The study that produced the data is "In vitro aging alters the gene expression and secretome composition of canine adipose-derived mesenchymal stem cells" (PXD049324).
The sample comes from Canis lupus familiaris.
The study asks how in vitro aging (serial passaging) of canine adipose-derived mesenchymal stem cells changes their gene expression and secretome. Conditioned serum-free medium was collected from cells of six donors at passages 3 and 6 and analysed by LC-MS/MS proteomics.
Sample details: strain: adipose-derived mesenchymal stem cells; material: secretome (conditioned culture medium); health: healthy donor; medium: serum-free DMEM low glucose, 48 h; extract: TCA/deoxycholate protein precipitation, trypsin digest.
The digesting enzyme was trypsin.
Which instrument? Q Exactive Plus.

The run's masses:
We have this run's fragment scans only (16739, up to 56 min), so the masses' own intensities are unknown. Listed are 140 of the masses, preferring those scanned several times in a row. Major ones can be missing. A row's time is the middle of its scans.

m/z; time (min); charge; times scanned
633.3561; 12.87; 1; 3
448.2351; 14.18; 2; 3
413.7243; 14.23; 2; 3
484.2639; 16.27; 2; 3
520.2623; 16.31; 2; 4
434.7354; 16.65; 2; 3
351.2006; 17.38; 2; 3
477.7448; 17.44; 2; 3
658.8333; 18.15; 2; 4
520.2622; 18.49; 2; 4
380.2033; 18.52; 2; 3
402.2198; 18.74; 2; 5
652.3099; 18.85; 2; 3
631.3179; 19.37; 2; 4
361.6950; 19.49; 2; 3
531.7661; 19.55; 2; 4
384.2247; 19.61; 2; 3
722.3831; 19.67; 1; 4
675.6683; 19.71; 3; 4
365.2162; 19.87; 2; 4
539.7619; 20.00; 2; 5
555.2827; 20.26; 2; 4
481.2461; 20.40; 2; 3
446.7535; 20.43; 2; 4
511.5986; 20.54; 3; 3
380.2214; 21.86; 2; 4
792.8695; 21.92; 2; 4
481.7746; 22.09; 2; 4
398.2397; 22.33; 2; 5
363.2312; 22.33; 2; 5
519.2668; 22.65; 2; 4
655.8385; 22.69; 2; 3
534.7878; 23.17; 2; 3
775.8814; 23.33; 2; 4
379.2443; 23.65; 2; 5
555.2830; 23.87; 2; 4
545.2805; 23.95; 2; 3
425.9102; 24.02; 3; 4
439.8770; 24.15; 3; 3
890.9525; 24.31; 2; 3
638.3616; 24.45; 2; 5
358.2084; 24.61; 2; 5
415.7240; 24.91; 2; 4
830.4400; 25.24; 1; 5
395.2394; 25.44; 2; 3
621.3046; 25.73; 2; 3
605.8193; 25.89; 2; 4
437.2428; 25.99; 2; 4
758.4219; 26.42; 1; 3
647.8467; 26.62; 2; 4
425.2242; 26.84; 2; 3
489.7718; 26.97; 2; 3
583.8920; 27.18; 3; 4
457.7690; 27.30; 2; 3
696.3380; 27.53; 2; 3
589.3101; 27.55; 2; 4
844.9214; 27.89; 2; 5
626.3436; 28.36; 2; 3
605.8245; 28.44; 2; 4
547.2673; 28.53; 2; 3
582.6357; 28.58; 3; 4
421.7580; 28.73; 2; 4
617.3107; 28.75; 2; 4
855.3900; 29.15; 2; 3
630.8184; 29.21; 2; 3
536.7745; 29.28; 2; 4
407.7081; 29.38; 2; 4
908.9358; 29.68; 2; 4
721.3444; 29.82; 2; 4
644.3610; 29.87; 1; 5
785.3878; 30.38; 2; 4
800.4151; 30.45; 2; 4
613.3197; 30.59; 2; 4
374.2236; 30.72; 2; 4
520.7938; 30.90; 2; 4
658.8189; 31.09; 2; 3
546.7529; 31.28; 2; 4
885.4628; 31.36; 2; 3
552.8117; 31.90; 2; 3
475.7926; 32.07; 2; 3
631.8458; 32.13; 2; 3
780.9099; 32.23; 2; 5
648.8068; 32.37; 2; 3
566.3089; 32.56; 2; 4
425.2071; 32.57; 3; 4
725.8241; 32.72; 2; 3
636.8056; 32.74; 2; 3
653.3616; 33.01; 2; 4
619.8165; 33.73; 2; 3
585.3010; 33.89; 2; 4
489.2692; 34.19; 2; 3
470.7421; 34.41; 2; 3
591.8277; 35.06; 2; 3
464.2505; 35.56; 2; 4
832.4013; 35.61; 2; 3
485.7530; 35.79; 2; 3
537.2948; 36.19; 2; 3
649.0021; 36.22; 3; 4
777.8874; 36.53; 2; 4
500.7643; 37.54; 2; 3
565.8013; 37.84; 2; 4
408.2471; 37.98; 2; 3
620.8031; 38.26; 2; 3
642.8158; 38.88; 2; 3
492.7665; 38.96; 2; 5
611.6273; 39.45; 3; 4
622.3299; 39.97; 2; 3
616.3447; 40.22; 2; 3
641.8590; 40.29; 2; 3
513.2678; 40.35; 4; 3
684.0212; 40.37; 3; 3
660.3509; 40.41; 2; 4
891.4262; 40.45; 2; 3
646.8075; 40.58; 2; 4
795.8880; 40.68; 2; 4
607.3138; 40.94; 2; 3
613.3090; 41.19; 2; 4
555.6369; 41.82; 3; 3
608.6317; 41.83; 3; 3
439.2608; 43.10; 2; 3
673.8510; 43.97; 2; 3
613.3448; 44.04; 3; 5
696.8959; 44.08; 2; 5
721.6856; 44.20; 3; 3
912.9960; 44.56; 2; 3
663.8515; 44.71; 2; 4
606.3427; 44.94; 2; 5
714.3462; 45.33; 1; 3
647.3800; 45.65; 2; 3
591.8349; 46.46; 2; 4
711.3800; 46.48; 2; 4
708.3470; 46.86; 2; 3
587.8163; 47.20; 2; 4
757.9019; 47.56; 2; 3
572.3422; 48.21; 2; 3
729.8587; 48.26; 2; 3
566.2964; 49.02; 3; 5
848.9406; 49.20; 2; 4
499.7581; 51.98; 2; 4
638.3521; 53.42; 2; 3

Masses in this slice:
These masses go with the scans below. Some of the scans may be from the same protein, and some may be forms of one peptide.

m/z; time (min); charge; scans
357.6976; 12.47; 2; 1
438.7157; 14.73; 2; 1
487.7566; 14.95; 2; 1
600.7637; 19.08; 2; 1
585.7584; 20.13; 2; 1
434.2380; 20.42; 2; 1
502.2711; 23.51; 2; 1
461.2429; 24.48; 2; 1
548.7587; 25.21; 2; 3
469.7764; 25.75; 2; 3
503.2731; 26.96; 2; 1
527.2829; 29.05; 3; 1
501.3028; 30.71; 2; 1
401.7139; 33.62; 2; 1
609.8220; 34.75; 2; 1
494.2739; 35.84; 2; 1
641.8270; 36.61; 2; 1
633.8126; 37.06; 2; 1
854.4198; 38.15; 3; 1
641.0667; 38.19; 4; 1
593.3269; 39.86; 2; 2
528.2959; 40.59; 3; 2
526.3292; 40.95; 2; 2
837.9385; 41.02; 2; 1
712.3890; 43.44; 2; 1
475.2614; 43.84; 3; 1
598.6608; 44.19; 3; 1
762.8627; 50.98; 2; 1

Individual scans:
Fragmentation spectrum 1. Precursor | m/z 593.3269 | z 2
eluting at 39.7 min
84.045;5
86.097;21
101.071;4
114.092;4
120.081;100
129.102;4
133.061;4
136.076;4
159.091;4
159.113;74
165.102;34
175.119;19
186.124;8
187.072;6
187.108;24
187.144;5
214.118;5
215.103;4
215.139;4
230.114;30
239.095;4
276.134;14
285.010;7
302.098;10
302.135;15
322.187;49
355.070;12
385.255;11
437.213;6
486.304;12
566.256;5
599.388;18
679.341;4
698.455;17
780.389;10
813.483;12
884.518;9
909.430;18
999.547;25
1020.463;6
Peaks accounted for: 175.119 -> y1; 385.255 -> y3; 486.304 -> y4; 599.388 -> y5; 698.455 -> y6; 813.483 -> y7; 884.518 -> y8; 999.547 -> y9; 187.108 -> b2; 302.135 -> b3; 159.113 -> a2; 187.072 -> internal DA; 187.144 -> internal LT-28; 215.103 -> internal VD; 215.139 -> internal LT; 302.098 -> internal DAD; 86.097 -> imm(L/I)
Possible identities:
1. SVDADVLTPIR (prob. 99%)

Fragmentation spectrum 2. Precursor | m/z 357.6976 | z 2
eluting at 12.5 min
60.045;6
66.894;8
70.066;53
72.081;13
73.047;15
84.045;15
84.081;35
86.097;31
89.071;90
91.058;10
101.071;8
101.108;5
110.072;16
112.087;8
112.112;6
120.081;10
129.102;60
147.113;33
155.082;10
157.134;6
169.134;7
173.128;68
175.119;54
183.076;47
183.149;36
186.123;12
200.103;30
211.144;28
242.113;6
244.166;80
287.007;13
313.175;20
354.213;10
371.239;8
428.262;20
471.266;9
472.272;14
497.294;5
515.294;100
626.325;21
Peaks accounted for: 175.119 -> y1; 371.239 -> y3; 428.262 -> y4; 515.294 -> y5; 200.103 -> b2; 354.213 -> y3-17; 626.325 -> y6-17; 313.175 -> y6-18(2+); 183.076 -> b2-17; 242.113 -> internal SGP; 60.045 -> imm(S); 70.066 -> imm(P); 72.081 -> imm(V); 84.045 -> imm(Q-17); 101.071 -> imm(Q); 112.087 -> imm(R-17)
Possible identities:
1. AQSGPVR (prob. 95%)

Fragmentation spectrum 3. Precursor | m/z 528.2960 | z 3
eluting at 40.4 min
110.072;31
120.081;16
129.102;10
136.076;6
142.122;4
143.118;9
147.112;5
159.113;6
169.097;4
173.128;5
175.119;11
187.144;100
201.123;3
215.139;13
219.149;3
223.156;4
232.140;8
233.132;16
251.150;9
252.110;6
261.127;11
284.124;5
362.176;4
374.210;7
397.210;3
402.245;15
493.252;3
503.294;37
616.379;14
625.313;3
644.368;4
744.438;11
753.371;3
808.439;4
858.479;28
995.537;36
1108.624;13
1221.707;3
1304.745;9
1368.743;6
Peaks accounted for: 175.119 -> y1; 232.140 -> y2; 402.245 -> y4; 503.294 -> y5; 616.379 -> y6; 744.438 -> y7; 858.479 -> y8; 995.537 -> y9; 1108.624 -> y10; 1221.707 -> y11; 1368.743 -> y12; 215.139 -> b2; 362.176 -> b3; 1304.745 -> y12-64; 187.144 -> a2; 223.156 -> internal LH-28; 233.132 -> internal LM[Oxidation]-28; 251.150 -> internal LH; 252.110 -> internal HN; 261.127 -> internal LM[Oxidation]; 374.210 -> internal LM[Oxidation]I; 493.252 -> internal LHNQ; 110.072 -> imm(H)
Possible identities:
1. TLM[Oxidation]ILHNQITGIGR (prob. 99%)

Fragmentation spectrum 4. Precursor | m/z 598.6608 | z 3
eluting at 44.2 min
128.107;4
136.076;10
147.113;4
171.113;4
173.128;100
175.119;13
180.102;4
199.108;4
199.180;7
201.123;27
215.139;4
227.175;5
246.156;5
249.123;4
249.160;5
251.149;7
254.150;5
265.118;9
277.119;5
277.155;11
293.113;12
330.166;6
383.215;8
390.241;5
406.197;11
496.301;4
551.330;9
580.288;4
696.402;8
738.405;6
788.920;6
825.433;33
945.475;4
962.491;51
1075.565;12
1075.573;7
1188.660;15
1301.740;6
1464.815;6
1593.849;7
Peaks accounted for: 175.119 -> y1; 246.156 -> y2; 383.215 -> y3; 496.301 -> y4; 738.405 -> y6; 825.433 -> y7; 962.491 -> y8; 1075.573 -> y9; 1188.660 -> y10; 1301.740 -> y11; 1464.815 -> y12; 1593.849 -> y13; 201.123 -> b2; 330.166 -> b3; 788.920 -> y13-17(2+); 173.128 -> a2; 199.180 -> internal LL-28; 227.175 -> internal LL; 249.160 -> internal YL-28; 251.149 -> internal LH; 265.118 -> internal EY-28; 277.155 -> internal YL; 293.113 -> internal EY; 390.241 -> internal YLL; 406.197 -> internal LEY; 136.076 -> imm(Y)
Possible identities:
1. SLEYLLLHSNQLHAR (prob. 99%)

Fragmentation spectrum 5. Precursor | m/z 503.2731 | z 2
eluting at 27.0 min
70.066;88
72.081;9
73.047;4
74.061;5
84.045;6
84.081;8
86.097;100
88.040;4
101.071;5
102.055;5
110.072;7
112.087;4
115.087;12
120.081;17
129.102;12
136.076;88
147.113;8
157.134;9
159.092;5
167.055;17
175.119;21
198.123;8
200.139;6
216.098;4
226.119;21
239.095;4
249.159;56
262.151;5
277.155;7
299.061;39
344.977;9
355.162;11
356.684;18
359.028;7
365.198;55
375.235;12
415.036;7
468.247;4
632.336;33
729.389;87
Peaks accounted for: 175.119 -> y1; 262.151 -> y2; 375.235 -> y3; 632.336 -> y5; 729.389 -> y6; 365.198 -> y6(2+); 277.155 -> b2; 356.684 -> y6-17(2+); 249.159 -> a2; 198.123 -> internal PQ-28; 226.119 -> internal PQ; 355.162 -> internal PQE; 468.247 -> internal PQEL; 70.066 -> imm(P); 84.045 -> imm(E-18); 86.097 -> imm(L/I); 101.071 -> imm(Q); 102.055 -> imm(E); 112.087 -> imm(R-17); 136.076 -> imm(Y)
Possible identities:
1. IYPQELSR (prob. 95%)

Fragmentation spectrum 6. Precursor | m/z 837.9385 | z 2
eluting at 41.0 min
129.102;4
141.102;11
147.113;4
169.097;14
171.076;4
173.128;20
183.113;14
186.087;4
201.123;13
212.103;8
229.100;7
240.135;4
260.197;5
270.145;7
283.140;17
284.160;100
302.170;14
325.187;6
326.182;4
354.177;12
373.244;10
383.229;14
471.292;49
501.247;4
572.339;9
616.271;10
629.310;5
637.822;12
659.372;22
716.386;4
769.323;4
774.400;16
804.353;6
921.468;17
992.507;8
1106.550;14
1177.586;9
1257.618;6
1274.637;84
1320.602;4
Peaks accounted for: 147.113 -> y1; 260.197 -> y2; 471.292 -> y4; 572.339 -> y5; 659.372 -> y6; 774.400 -> y7; 921.468 -> y8; 992.507 -> y9; 1106.550 -> y10; 1177.586 -> y11; 1274.637 -> y12; 637.822 -> y12(2+); 201.123 -> b2; 302.170 -> b3; 129.102 -> y1-18; 1257.618 -> y12-17; 629.310 -> y12-17(2+); 183.113 -> b2-18; 284.160 -> b3-18; 383.229 -> b4-18; 173.128 -> a2; 141.102 -> internal PA-28; 169.097 -> internal PA; 186.087 -> internal AN; 212.103 -> internal PN; 283.140 -> internal PAN; 325.187 -> internal PNL; 354.177 -> internal PANA; 501.247 -> internal PANAF; 616.271 -> internal PANAFD
Possible identities:
1. ISTVPANAFDSTPNLK (prob. 99%)

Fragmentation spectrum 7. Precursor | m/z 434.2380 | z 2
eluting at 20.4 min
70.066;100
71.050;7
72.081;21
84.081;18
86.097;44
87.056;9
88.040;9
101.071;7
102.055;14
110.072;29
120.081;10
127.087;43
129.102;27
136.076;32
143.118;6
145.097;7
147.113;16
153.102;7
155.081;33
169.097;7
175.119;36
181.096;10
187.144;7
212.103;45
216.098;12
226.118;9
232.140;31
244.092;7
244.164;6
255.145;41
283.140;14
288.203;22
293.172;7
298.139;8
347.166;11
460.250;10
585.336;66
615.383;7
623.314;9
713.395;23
Peaks accounted for: 175.119 -> y1; 288.203 -> y2; 585.336 -> y5; 293.172 -> y5(2+); 713.395 -> y7; 155.081 -> b2; 212.103 -> b3; 283.140 -> b4; 127.087 -> a2; 255.145 -> a4; 169.097 -> internal AP; 226.118 -> internal PGA; 298.139 -> internal PAE; 70.066 -> imm(P); 86.097 -> imm(L/I); 102.055 -> imm(E)
Possible identities:
1. GPGAPAELR (prob. 98%)

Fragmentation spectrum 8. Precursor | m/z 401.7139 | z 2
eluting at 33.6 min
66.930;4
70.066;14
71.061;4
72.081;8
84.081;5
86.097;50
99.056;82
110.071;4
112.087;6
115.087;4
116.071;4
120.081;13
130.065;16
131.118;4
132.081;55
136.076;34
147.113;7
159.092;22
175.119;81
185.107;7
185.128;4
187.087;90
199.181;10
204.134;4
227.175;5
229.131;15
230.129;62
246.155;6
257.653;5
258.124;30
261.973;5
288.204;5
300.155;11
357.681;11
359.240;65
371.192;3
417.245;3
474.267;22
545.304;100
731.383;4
Peaks accounted for: 175.119 -> y1; 246.155 -> y2; 359.240 -> y3; 474.267 -> y4; 545.304 -> y5; 731.383 -> y6; 258.124 -> b2; 229.131 -> y2-17; 357.681 -> y6-17(2+); 230.129 -> a2; 185.128 -> internal LA; 300.155 -> internal ADL; 371.192 -> internal ADLA; 86.097 -> imm(L/I); 112.087 -> imm(R-17); 159.092 -> imm(W)
Possible identities:
1. AWADLAR (prob. 99%)

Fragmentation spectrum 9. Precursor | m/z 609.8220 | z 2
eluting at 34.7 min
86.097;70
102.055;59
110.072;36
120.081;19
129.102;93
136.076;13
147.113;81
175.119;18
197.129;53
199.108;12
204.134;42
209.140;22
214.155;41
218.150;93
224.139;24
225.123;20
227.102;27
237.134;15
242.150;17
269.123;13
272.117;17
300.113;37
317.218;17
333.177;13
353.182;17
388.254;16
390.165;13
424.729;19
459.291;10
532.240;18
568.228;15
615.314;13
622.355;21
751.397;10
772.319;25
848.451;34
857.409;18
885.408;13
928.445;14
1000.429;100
Peaks accounted for: 147.113 -> y1; 204.134 -> y2; 317.218 -> y3; 388.254 -> y4; 459.291 -> y5; 622.355 -> y6; 751.397 -> y7; 848.451 -> y8; 424.729 -> y8(2+); 242.150 -> b2; 129.102 -> y1-18; 224.139 -> b2-18; 225.123 -> b2-17; 353.182 -> b3-18; 214.155 -> a2; 390.165 -> internal PEY; 532.240 -> internal PEYAA; 86.097 -> imm(L/I); 102.055 -> imm(E); 136.076 -> imm(Y)
Possible identities:
1. QLEPEYAALGK (prob. 99%)

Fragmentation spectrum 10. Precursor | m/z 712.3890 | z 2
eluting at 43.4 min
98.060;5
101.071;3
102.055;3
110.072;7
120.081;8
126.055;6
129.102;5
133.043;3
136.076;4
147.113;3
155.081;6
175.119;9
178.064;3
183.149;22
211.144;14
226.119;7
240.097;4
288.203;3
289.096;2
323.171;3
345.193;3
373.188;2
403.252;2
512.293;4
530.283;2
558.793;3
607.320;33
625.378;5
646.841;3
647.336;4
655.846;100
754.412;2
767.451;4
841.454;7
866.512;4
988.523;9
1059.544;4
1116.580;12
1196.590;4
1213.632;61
Peaks accounted for: 175.119 -> y1; 288.203 -> y2; 512.293 -> y4; 625.378 -> y5; 841.454 -> y7; 988.523 -> y8; 530.283 -> y9(2+); 1116.580 -> y10; 558.793 -> y10(2+); 1213.632 -> y11; 607.320 -> y11(2+); 655.846 -> y12(2+); 211.144 -> b2; 646.841 -> y12-18(2+); 647.336 -> y12-17(2+); 183.149 -> a2; 155.081 -> internal PG; 226.119 -> internal PGA; 323.171 -> internal PPGA; 373.188 -> internal PGAF; 102.055 -> imm(E); 110.072 -> imm(H); 120.081 -> imm(F)
Possible identities:
1. IPPGAFSELSHLR (prob. 99%)

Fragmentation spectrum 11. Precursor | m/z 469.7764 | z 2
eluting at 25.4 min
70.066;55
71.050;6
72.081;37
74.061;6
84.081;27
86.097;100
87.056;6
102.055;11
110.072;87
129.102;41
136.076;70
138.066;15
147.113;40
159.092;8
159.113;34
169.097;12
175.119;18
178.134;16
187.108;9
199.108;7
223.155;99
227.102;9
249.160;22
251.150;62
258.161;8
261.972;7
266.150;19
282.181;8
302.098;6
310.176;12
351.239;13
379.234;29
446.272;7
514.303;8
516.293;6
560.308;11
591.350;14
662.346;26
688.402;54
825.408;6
Peaks accounted for: 147.113 -> y1; 310.176 -> y2; 591.350 -> y5; 688.402 -> y6; 251.150 -> b2; 516.293 -> b5; 129.102 -> y1-18; 223.155 -> a2; 169.097 -> internal PA; 266.150 -> internal PPA; 282.181 -> internal PAL; 379.234 -> internal LPPA; 70.066 -> imm(P); 84.081 -> imm(K-17); 86.097 -> imm(L/I); 110.072 -> imm(H); 136.076 -> imm(Y)
Possible identities:
1. HLPPALYK (prob. 99%)

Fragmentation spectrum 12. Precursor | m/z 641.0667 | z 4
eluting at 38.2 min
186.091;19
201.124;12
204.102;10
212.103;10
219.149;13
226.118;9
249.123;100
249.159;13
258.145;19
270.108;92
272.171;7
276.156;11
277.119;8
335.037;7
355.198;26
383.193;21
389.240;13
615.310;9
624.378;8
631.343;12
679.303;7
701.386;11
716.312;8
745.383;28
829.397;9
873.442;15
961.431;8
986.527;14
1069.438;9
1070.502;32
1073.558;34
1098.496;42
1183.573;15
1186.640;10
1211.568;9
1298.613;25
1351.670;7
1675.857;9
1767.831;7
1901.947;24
Peaks accounted for: 276.156 -> y2; 389.240 -> y3; 631.343 -> y5; 745.383 -> y6; 873.442 -> y7; 986.527 -> y8; 1073.558 -> y9; 1186.640 -> y10; 1675.857 -> y14; 1901.947 -> y16; 277.119 -> b2; 258.145 -> y2-18; 679.303 -> b12-17(2+); 249.123 -> a2; 201.124 -> internal LS; 270.108 -> internal PGD; 383.193 -> internal PGDL; 716.312 -> internal PEHTNH
Possible identities:
1. EFPGDLPEHTNHLSLQNNQLEK selected as M+1 (prob. 99%)

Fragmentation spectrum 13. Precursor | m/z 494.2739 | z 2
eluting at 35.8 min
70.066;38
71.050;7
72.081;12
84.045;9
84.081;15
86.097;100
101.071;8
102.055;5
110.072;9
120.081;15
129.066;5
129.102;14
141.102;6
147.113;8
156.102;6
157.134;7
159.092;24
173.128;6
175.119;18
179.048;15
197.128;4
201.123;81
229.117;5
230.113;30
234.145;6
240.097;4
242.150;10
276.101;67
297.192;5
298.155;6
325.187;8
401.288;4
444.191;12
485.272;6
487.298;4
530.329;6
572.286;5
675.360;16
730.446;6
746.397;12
Peaks accounted for: 175.119 -> y1; 487.298 -> y4; 675.360 -> y6; 746.397 -> y7; 129.066 -> b2; 242.150 -> b3; 572.286 -> b7; 101.071 -> a2; 485.272 -> precursor-18(2+); 84.045 -> imm(Q-17); 86.097 -> imm(L/I)
Possible identities:
1. GALAGMAQLR (prob. 99%)

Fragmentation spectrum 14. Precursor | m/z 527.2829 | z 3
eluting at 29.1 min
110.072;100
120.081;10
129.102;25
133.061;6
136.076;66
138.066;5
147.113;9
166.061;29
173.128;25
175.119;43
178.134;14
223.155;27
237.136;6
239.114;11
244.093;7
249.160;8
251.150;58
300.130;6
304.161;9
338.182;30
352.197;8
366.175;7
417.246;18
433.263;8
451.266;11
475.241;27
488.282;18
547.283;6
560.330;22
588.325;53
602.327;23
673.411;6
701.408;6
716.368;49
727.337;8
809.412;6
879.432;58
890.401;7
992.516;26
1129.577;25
Peaks accounted for: 175.119 -> y1; 304.161 -> y2; 417.246 -> y3; 488.282 -> y4; 602.327 -> y5; 716.368 -> y6; 879.432 -> y7; 992.516 -> y8; 1129.577 -> y9; 251.150 -> b2; 352.197 -> b3; 451.266 -> b4; 588.325 -> b5; 701.408 -> b6; 223.155 -> a2; 560.330 -> a5; 673.411 -> a6; 237.136 -> internal VH; 239.114 -> internal HT; 300.130 -> internal NNA; 338.182 -> internal HTV; 475.241 -> internal HTVH; 110.072 -> imm(H); 136.076 -> imm(Y)
Possible identities:
1. LHTVHLYNNALER (prob. 99%)

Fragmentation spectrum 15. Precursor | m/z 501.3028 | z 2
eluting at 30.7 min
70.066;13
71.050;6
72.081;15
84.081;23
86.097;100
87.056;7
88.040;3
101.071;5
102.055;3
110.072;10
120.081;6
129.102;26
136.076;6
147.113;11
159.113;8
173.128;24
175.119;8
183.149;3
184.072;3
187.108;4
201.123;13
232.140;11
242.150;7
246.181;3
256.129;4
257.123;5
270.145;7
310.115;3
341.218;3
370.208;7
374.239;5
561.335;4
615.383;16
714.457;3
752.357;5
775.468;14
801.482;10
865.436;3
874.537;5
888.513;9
Peaks accounted for: 147.113 -> y1; 246.181 -> y2; 374.239 -> y3; 615.383 -> y5; 714.457 -> y6; 801.482 -> y7; 888.513 -> y8; 201.123 -> b2; 129.102 -> y1-18; 270.145 -> b3-18; 173.128 -> a2; 159.113 -> internal SV-28; 187.108 -> internal SV; 242.150 -> internal LQ; 257.123 -> internal QQ; 341.218 -> internal VLQ; 370.208 -> internal LQQ; 72.081 -> imm(V); 84.081 -> imm(K-17); 86.097 -> imm(L/I); 101.071 -> imm(Q)
Possible identities:
1. LSSVLQQVK (prob. 99%)

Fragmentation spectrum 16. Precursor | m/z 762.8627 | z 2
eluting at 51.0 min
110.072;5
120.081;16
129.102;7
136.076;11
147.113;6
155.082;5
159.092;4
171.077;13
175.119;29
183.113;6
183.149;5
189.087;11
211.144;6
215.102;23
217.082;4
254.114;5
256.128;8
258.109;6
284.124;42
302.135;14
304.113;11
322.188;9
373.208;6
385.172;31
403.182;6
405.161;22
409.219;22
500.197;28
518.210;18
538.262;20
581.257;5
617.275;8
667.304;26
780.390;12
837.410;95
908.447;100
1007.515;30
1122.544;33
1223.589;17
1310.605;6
Peaks accounted for: 175.119 -> y1; 322.188 -> y2; 409.219 -> y3; 538.262 -> y4; 667.304 -> y5; 780.390 -> y6; 837.410 -> y7; 908.447 -> y8; 1007.515 -> y9; 1122.544 -> y10; 1223.589 -> y11; 215.102 -> b2; 302.135 -> b3; 403.182 -> b4; 518.210 -> b5; 617.275 -> b6; 284.124 -> b3-18; 385.172 -> b4-18; 500.197 -> b5-18; 171.077 -> internal TS-18; 189.087 -> internal TS; 217.082 -> internal TD; 304.113 -> internal STD; 405.161 -> internal TSTD; 120.081 -> imm(F)
Possible identities:
1. [Acetyl]-ATSTDVAGLEESFR (prob. 99%)

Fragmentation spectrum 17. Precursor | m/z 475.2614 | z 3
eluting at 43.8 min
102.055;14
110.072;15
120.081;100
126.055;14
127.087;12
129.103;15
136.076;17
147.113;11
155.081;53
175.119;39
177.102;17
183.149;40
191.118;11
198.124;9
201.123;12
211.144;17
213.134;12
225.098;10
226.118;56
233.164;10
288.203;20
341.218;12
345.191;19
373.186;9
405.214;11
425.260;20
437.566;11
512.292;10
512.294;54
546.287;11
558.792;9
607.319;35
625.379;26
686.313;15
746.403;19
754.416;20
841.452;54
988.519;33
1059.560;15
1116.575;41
The same neutral mass as scan 10, in a different charge state and at about the same time. Shared peaks include scan 10's y2, y4, y5, y7, y8, y10, y10(2+) and y11(2+).
Peaks accounted for: 175.119 -> y1; 288.203 -> y2; 425.260 -> y3; 213.134 -> y3(2+); 512.294 -> y4; 625.379 -> y5; 754.416 -> y6; 841.452 -> y7; 988.519 -> y8; 1059.560 -> y9; 1116.575 -> y10; 558.792 -> y10(2+); 607.319 -> y11(2+); 405.214 -> y11(3+); 437.566 -> y12(3+); 211.144 -> b2; 183.149 -> a2; 127.087 -> internal PG-28; 155.081 -> internal PG; 201.123 -> internal LS; 225.098 -> internal SH; 226.118 -> internal PGA; 373.186 -> internal PGAF; 102.055 -> imm(E); 110.072 -> imm(H); 120.081 -> imm(F)
Possible identities:
1. IPPGAFSELSHLR (prob. 99%)

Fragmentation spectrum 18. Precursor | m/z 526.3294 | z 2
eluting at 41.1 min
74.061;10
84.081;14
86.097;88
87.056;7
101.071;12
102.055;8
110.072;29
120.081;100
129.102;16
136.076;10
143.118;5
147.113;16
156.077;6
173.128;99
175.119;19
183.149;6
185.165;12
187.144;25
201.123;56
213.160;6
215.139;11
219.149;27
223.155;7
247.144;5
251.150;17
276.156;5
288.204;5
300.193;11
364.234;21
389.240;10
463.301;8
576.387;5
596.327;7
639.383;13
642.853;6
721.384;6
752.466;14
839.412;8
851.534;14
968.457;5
Peaks accounted for: 147.113 -> y1; 276.156 -> y2; 389.240 -> y3; 639.383 -> y5; 752.466 -> y6; 851.534 -> y7; 201.123 -> b2; 300.193 -> b3; 129.102 -> y1-18; 173.128 -> a2; 185.165 -> internal LV-28; 213.160 -> internal LV; 223.155 -> internal LH-28; 251.150 -> internal LH; 364.234 -> internal LLH; 463.301 -> internal VLLH; 84.081 -> imm(K-17); 86.097 -> imm(L/I); 102.055 -> imm(E); 110.072 -> imm(H)
Possible identities:
1. SLVLLHLEK (prob. 99%)

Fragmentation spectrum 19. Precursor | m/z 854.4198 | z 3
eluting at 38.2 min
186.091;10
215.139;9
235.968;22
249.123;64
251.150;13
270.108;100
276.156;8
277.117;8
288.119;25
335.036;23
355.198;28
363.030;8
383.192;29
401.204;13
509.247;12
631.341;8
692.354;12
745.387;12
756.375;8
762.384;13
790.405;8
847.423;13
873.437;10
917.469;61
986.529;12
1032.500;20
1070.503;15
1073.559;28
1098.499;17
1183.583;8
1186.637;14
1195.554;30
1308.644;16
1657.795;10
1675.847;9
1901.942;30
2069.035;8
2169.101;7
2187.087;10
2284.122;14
Peaks accounted for: 276.156 -> y2; 631.341 -> y5; 745.387 -> y6; 873.437 -> y7; 986.529 -> y8; 1073.559 -> y9; 1186.637 -> y10; 1675.847 -> y14; 1901.942 -> y16; 2187.087 -> y19; 2284.122 -> y20; 277.117 -> b2; 2169.101 -> y19-18; 249.123 -> a2; 270.108 -> internal PGD; 383.192 -> internal PGDL
Possible identities:
1. EFPGDLPEHTNHLSLQNNQLEK selected as M+1 (prob. 99%)

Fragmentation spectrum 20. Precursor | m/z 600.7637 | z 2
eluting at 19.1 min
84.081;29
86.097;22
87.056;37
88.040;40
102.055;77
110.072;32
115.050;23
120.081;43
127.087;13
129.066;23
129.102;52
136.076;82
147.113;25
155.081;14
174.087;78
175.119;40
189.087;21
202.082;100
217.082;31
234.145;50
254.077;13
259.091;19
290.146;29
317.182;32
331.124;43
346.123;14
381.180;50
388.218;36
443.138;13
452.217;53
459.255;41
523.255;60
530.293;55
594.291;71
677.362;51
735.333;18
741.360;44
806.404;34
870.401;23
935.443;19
Peaks accounted for: 147.113 -> y1; 234.145 -> y2; 381.180 -> y3; 452.217 -> y4; 523.255 -> y5; 594.291 -> y6; 741.360 -> y7; 870.401 -> y8; 202.082 -> b2; 331.124 -> b3; 129.102 -> y1-18; 317.182 -> y3-64; 388.218 -> y4-64; 459.255 -> y5-64; 530.293 -> y6-64; 677.362 -> y7-64; 806.404 -> y8-64; 935.443 -> y9-64; 443.138 -> b4-17; 87.056 -> a1; 174.087 -> a2; 189.087 -> internal SE-28; 217.082 -> internal SE; 259.091 -> internal EE; 346.123 -> internal SEE; 84.081 -> imm(K-17); 102.055 -> imm(E); 120.081 -> imm(F)
Possible identities:
1. NSEEFAAAM[Oxidation]SK (prob. 99%)

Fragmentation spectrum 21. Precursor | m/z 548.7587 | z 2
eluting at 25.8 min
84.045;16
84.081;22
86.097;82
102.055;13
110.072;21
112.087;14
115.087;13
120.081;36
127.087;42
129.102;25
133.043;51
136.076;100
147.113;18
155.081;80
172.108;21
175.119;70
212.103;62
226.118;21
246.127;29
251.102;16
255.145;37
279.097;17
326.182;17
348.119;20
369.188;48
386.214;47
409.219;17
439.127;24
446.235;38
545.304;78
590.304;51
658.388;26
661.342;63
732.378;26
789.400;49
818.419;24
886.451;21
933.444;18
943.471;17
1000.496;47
Peaks accounted for: 175.119 -> y1; 446.235 -> y4; 545.304 -> y5; 658.388 -> y6; 818.419 -> y7; 933.444 -> y8; 279.097 -> b2; 439.127 -> b3; 255.145 -> y2-17; 251.102 -> a2; 86.097 -> imm(L/I); 112.087 -> imm(R-17); 133.043 -> imm(C(cam)); 136.076 -> imm(Y)
Possible identities:
1. YDC[Carbamidomethyl]IVSSPR (prob. 99%)

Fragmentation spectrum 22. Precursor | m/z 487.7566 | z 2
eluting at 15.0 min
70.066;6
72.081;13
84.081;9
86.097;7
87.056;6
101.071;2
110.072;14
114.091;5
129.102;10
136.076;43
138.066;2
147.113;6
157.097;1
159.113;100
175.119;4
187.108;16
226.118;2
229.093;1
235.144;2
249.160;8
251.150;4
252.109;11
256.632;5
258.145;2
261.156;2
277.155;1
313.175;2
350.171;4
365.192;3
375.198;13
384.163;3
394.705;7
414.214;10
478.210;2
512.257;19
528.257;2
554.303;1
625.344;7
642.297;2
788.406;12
Peaks accounted for: 147.113 -> y1; 261.156 -> y2; 375.198 -> y3; 512.257 -> y4; 256.632 -> y4(2+); 625.344 -> y5; 313.175 -> y5(2+); 788.406 -> y6; 394.705 -> y6(2+); 187.108 -> b2; 350.171 -> b3; 129.102 -> y1-18; 159.113 -> a2; 229.093 -> internal NN; 249.160 -> internal YL-28; 251.150 -> internal LH; 252.109 -> internal HN; 277.155 -> internal YL; 365.192 -> internal LHN; 414.214 -> internal YLH; 528.257 -> internal YLHN; 72.081 -> imm(V); 84.081 -> imm(K-17); 86.097 -> imm(L/I); 87.056 -> imm(N); 110.072 -> imm(H); 136.076 -> imm(Y)
Possible identities:
1. SVYLHNNK (prob. 99%)

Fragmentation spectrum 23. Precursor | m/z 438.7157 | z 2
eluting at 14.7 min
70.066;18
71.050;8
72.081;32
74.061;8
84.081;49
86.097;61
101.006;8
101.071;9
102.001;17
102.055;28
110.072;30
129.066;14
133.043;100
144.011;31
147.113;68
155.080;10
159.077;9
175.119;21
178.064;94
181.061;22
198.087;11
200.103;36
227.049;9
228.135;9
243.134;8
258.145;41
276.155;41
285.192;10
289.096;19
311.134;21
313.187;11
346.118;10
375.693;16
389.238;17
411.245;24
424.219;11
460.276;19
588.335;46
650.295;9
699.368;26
Peaks accounted for: 147.113 -> y1; 276.155 -> y2; 389.238 -> y3; 460.276 -> y4; 588.335 -> y6; 289.096 -> b2; 346.118 -> b3; 258.145 -> y2-18; 699.368 -> y7-17; 133.043 -> a1; 129.066 -> internal GA; 200.103 -> internal GAA; 243.134 -> internal LE; 313.187 -> internal GAAL; 84.081 -> imm(K-17); 86.097 -> imm(L/I); 101.071 -> imm(Q); 102.055 -> imm(E)
Possible identities:
1. C[Carbamidomethyl]QGAALEK (prob. 99%)

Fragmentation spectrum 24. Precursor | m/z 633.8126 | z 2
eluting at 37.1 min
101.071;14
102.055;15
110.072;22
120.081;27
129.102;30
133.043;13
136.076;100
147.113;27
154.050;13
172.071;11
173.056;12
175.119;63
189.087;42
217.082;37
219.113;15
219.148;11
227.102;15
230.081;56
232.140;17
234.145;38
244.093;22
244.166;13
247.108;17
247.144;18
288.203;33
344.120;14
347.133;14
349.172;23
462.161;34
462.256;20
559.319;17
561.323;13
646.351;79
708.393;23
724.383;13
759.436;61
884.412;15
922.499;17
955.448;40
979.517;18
Peaks accounted for: 147.113 -> y1; 234.145 -> y2; 349.172 -> y3; 462.256 -> y4; 561.323 -> y5; 708.393 -> y6; 217.082 -> b2; 129.102 -> y1-18; 189.087 -> a2; 101.071 -> imm(Q); 102.055 -> imm(E); 120.081 -> imm(F)
Possible identities:
1. SEDQVFVIDSK (prob. 98%)
Probably mixed in: DGNGYISAAELR, charge 2, m/z 633.31; its peaks: 173.056 -> b2; 175.119 -> y1; 288.203 -> y2; 344.120 -> b4; 559.319 -> y5; 646.351 -> y6; 759.436 -> y7; 922.499 -> y8; 979.517 -> y9

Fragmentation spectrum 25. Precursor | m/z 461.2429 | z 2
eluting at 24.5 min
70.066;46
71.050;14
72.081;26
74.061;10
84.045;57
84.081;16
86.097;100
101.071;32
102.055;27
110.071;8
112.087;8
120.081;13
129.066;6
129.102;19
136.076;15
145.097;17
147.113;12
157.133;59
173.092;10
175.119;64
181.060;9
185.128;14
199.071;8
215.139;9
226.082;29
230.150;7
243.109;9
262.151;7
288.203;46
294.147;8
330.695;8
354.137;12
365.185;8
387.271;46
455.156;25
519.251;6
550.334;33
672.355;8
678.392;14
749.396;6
Peaks accounted for: 175.119 -> y1; 288.203 -> y2; 387.271 -> y3; 550.334 -> y4; 678.392 -> y5; 226.082 -> b2-18; 354.137 -> b3-18; 102.055 -> a1; 243.109 -> internal NQ; 72.081 -> imm(V); 84.045 -> imm(E-18); 86.097 -> imm(L/I); 101.071 -> imm(Q); 112.087 -> imm(R-17); 136.076 -> imm(Y)
Possible identities:
1. ENQYVLR (prob. 90%)

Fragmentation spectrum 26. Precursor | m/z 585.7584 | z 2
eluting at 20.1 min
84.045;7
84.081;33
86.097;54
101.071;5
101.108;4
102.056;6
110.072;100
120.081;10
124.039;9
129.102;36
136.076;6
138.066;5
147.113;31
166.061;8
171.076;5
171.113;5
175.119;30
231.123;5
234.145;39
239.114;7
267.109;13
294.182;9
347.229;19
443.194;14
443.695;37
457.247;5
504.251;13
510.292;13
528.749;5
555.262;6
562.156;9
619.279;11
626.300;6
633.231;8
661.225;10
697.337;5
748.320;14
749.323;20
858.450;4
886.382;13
Peaks accounted for: 147.113 -> y1; 234.145 -> y2; 347.229 -> y3; 510.292 -> y4; 562.156 -> b5; 661.225 -> b6; 129.102 -> y1-18; 633.231 -> a6; 84.081 -> imm(K-17); 86.097 -> imm(L/I); 101.108 -> imm(K); 110.072 -> imm(H); 136.076 -> imm(Y)
Possible identities:
1. TDGC[Trioxidation]HVYLSK (prob. 85%)
2. something unlisted (prob. 15%)

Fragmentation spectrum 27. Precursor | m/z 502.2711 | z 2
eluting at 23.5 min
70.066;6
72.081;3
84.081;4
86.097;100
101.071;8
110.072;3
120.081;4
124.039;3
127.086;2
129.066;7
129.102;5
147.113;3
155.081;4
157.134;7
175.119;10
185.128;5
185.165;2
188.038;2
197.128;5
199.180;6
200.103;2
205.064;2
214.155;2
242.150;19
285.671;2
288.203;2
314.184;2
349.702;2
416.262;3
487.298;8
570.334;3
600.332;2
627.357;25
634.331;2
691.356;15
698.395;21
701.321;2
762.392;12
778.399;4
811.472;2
Against scan 13, the neutral mass is about 15.99 Da heavier. Recurring here: scan 13's b2, b3, y1 and y4. Moved by the same mass: that scan's y6 to 691.356, y7 to 762.392.
Peaks accounted for: 175.119 -> y1; 288.203 -> y2; 416.262 -> y3; 487.298 -> y4; 634.331 -> y5; 691.356 -> y6; 762.392 -> y7; 129.066 -> b2; 242.150 -> b3; 570.334 -> y5-64; 627.357 -> y6-64; 698.395 -> y7-64; 101.071 -> a2; 214.155 -> a3; 157.134 -> internal AL-28; 185.128 -> internal AL; 200.103 -> internal AQ; 205.064 -> internal GM[Oxidation]; 86.097 -> imm(L/I)
Possible identities:
1. GALAGM[Oxidation]AQLR (prob. 99%)

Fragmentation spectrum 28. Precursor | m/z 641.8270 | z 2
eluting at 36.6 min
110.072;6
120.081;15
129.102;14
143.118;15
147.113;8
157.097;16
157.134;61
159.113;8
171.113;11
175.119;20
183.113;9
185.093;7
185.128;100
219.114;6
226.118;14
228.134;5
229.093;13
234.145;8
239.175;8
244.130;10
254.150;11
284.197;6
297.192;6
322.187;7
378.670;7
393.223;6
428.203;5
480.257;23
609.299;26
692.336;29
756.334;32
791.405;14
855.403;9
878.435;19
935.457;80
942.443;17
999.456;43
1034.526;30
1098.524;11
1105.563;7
Peaks accounted for: 175.119 -> y1; 322.187 -> y2; 393.223 -> y3; 480.257 -> y4; 609.299 -> y5; 756.334 -> y6; 378.670 -> y6(2+); 855.403 -> y7; 428.203 -> y7(2+); 942.443 -> y8; 999.456 -> y9; 1098.524 -> y10; 185.128 -> b2; 284.197 -> b3; 692.336 -> y6-64; 791.405 -> y7-64; 878.435 -> y8-64; 935.457 -> y9-64; 1034.526 -> y10-64; 1105.563 -> y11-64; 157.134 -> a2; 129.102 -> internal VG-28; 143.118 -> internal AV-28; 157.097 -> internal VG; 171.113 -> internal AV; 219.114 -> internal AF; 226.118 -> internal VGS-18; 228.134 -> internal AVG; 244.130 -> internal VGS; 120.081 -> imm(F)
Possible identities:
1. LAVGSVM[Oxidation]ESAFR (prob. 99%)

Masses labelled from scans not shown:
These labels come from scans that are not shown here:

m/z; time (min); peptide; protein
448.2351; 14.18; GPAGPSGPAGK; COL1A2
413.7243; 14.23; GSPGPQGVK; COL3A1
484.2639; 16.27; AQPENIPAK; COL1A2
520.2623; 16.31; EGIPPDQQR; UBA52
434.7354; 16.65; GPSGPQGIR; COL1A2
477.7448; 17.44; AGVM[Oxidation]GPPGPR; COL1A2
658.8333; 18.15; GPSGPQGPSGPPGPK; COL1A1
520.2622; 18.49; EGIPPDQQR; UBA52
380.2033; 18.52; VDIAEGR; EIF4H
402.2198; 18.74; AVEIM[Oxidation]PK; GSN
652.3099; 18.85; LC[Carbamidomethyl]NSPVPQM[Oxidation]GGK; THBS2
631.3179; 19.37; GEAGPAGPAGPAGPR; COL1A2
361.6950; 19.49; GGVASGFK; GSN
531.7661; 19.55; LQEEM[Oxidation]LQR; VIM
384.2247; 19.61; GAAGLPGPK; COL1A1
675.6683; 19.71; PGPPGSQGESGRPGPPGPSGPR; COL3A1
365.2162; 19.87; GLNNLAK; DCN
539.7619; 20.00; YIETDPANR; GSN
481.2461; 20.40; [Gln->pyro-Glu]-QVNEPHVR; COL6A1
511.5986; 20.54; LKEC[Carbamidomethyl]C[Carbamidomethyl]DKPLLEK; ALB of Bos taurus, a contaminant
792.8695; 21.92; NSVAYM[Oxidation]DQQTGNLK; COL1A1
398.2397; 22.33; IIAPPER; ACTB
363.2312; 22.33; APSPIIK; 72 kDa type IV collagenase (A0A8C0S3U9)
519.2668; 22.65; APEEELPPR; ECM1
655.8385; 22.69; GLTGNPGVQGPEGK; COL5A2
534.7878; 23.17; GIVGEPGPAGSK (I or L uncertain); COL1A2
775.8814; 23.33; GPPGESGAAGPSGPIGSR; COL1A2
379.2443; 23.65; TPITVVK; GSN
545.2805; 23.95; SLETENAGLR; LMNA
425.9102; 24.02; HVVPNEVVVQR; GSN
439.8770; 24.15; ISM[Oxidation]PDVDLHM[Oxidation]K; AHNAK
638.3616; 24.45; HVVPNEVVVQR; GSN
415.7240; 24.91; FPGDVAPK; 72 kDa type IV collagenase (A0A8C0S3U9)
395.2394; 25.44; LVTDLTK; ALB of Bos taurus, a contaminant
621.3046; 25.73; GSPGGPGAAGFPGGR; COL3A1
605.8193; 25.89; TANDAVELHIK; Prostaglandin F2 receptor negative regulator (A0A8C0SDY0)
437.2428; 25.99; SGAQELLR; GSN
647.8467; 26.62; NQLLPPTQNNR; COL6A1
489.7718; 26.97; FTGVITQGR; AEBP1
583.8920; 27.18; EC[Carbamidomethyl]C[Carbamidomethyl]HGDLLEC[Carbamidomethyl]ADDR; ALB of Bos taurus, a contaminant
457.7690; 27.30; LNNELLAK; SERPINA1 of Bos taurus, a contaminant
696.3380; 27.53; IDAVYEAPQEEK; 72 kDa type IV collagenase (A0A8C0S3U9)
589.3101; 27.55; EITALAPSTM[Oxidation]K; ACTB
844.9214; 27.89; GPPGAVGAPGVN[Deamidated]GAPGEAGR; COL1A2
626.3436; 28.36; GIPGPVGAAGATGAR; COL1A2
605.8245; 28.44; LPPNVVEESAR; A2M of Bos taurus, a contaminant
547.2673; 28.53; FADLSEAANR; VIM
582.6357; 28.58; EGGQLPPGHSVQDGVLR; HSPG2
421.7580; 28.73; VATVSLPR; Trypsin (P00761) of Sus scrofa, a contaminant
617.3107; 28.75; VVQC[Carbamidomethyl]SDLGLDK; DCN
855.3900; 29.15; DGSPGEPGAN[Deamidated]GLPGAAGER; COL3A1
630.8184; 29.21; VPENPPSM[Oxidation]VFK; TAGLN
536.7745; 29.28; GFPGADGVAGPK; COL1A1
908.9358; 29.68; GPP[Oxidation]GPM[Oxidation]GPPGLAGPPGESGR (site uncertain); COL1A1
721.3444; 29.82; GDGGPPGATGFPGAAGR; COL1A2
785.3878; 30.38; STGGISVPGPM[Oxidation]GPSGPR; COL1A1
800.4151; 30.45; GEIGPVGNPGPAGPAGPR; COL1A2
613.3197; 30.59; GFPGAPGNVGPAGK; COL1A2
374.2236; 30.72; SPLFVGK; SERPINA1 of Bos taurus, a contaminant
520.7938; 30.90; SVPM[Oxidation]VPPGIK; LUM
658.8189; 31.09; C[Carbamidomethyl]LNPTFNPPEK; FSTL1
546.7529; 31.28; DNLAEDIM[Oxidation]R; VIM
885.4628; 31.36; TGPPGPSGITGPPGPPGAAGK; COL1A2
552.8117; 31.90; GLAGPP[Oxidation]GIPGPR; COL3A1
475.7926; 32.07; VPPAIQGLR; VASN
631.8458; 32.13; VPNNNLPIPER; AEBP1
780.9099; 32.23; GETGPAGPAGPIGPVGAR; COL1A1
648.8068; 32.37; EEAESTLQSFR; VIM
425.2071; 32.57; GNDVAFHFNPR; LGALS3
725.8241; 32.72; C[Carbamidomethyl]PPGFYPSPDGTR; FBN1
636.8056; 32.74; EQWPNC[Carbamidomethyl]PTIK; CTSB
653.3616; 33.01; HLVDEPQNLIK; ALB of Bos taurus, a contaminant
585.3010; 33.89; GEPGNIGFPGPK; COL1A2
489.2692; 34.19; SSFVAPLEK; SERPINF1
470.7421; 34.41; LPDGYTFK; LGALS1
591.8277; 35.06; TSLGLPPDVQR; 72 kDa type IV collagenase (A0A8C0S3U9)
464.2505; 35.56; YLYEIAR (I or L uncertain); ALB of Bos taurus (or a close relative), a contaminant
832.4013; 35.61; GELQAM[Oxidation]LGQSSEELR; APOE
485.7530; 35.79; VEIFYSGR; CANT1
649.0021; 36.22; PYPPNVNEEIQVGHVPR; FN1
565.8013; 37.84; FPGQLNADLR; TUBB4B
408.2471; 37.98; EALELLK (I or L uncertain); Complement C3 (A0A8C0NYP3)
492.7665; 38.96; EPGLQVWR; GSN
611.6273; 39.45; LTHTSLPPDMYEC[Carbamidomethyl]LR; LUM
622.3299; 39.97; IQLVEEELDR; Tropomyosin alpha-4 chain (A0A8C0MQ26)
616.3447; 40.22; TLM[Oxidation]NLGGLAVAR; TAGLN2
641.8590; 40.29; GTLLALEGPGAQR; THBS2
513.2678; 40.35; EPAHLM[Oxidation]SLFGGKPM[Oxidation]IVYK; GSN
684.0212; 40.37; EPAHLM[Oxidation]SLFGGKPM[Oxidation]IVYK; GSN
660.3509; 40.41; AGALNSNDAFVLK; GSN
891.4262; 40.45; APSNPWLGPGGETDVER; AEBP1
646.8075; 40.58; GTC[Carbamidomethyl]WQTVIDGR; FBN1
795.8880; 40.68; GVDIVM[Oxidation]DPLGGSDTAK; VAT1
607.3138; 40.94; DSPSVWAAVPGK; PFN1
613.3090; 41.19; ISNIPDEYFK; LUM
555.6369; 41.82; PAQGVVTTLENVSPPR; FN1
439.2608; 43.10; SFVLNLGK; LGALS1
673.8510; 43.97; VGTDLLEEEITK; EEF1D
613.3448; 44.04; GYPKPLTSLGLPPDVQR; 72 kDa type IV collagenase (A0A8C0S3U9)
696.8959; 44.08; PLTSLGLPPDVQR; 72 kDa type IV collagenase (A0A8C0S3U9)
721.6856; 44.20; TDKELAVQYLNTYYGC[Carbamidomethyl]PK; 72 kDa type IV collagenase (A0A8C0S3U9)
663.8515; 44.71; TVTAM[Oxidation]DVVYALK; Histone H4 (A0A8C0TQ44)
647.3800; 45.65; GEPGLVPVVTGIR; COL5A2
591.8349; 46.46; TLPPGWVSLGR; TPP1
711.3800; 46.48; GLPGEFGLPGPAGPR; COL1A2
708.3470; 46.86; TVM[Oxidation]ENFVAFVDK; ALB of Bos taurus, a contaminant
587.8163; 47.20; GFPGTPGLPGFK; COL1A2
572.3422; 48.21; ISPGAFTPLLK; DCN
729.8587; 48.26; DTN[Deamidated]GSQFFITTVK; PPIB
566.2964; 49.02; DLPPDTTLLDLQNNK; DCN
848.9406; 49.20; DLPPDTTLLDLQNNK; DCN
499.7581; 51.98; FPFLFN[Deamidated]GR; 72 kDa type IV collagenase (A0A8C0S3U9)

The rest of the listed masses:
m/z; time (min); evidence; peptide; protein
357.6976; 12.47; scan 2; AQSGPVR; CAP1
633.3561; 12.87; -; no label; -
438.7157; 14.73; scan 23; C[Carbamidomethyl]QGAALEK; MDH1
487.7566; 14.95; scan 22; SVYLHNNK; PODN
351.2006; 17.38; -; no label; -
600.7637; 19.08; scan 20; NSEEFAAAM[Oxidation]SK; APOB
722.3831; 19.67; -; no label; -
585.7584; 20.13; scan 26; TDGC[Trioxidation]HVYLSK; CAP1
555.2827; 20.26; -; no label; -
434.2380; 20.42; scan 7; GPGAPAELR; OAF
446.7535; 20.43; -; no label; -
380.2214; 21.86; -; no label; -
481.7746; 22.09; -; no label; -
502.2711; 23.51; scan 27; GALAGM[Oxidation]AQLR; PODN
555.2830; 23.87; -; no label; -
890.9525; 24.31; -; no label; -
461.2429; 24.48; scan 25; ENQYVLR; -
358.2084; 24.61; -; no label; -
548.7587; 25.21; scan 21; YDC[Carbamidomethyl]IVSSPR; PLOD3
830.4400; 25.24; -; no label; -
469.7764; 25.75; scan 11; HLPPALYK; PODN
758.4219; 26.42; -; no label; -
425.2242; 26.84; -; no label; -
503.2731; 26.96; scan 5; IYPQELSR; PODN
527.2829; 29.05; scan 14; LHTVHLYNNALER; PODN
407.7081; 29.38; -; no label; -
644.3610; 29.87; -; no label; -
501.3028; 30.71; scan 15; LSSVLQQVK; APOB
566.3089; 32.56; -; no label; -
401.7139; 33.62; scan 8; AWADLAR; PODN
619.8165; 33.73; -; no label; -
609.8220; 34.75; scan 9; QLEPEYAALGK; PDIA4
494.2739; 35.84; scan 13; GALAGMAQLR; PODN
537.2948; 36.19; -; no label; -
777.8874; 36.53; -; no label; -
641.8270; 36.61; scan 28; LAVGSVM[Oxidation]ESAFR; PODN
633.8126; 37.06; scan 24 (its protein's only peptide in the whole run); SEDQVFVIDSK; SEMA3C (rests on one peptide)
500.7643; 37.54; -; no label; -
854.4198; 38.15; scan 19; EFPGDLPEHTNHLSLQNNQLEK selected as M+1; PODN
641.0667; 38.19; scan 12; EFPGDLPEHTNHLSLQNNQLEK selected as M+1; PODN
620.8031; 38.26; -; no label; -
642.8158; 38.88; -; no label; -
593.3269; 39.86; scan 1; SVDADVLTPIR; PODN
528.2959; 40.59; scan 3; TLM[Oxidation]ILHNQITGIGR; PODN
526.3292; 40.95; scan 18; SLVLLHLEK; PODN
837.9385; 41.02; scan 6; ISTVPANAFDSTPNLK; PODN
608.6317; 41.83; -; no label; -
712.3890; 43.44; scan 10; IPPGAFSELSHLR; PODN
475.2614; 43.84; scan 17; IPPGAFSELSHLR; PODN
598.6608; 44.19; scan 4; SLEYLLLHSNQLHAR; PODN
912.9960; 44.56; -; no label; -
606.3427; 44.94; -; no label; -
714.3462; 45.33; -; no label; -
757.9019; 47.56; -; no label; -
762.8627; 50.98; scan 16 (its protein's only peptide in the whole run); [Acetyl]-ATSTDVAGLEESFR; TPPP3 (rests on one peptide)
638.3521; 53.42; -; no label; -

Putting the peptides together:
- Scans 1, 3, 4, 5, 6, 8, 10, 11, 12, 13, 14, 17, 18, 19, 22, 27 and 28: 14 peptides of Podocan (PODN, A0A8C0MCL0). These scans cover residues 141-170, 247-254, 287-294, 305-317, 362-370, 375-400, 413-425, 436-449, 521-530, 548-554, 586-601 and 610-621 of its 666 residues.
- Scans 2 and 26: 2 peptides of Adenylyl cyclase-associated protein (CAP1, A0A8C0YXX5). These scans cover residues 288-294 and 413-422 of its 475 residues.
- Scans 15 and 20: 2 peptides of Apolipoprotein B (APOB, A0A8I3S4D1). These scans cover residues 113-123 and 2372-2380 of its 4446 residues.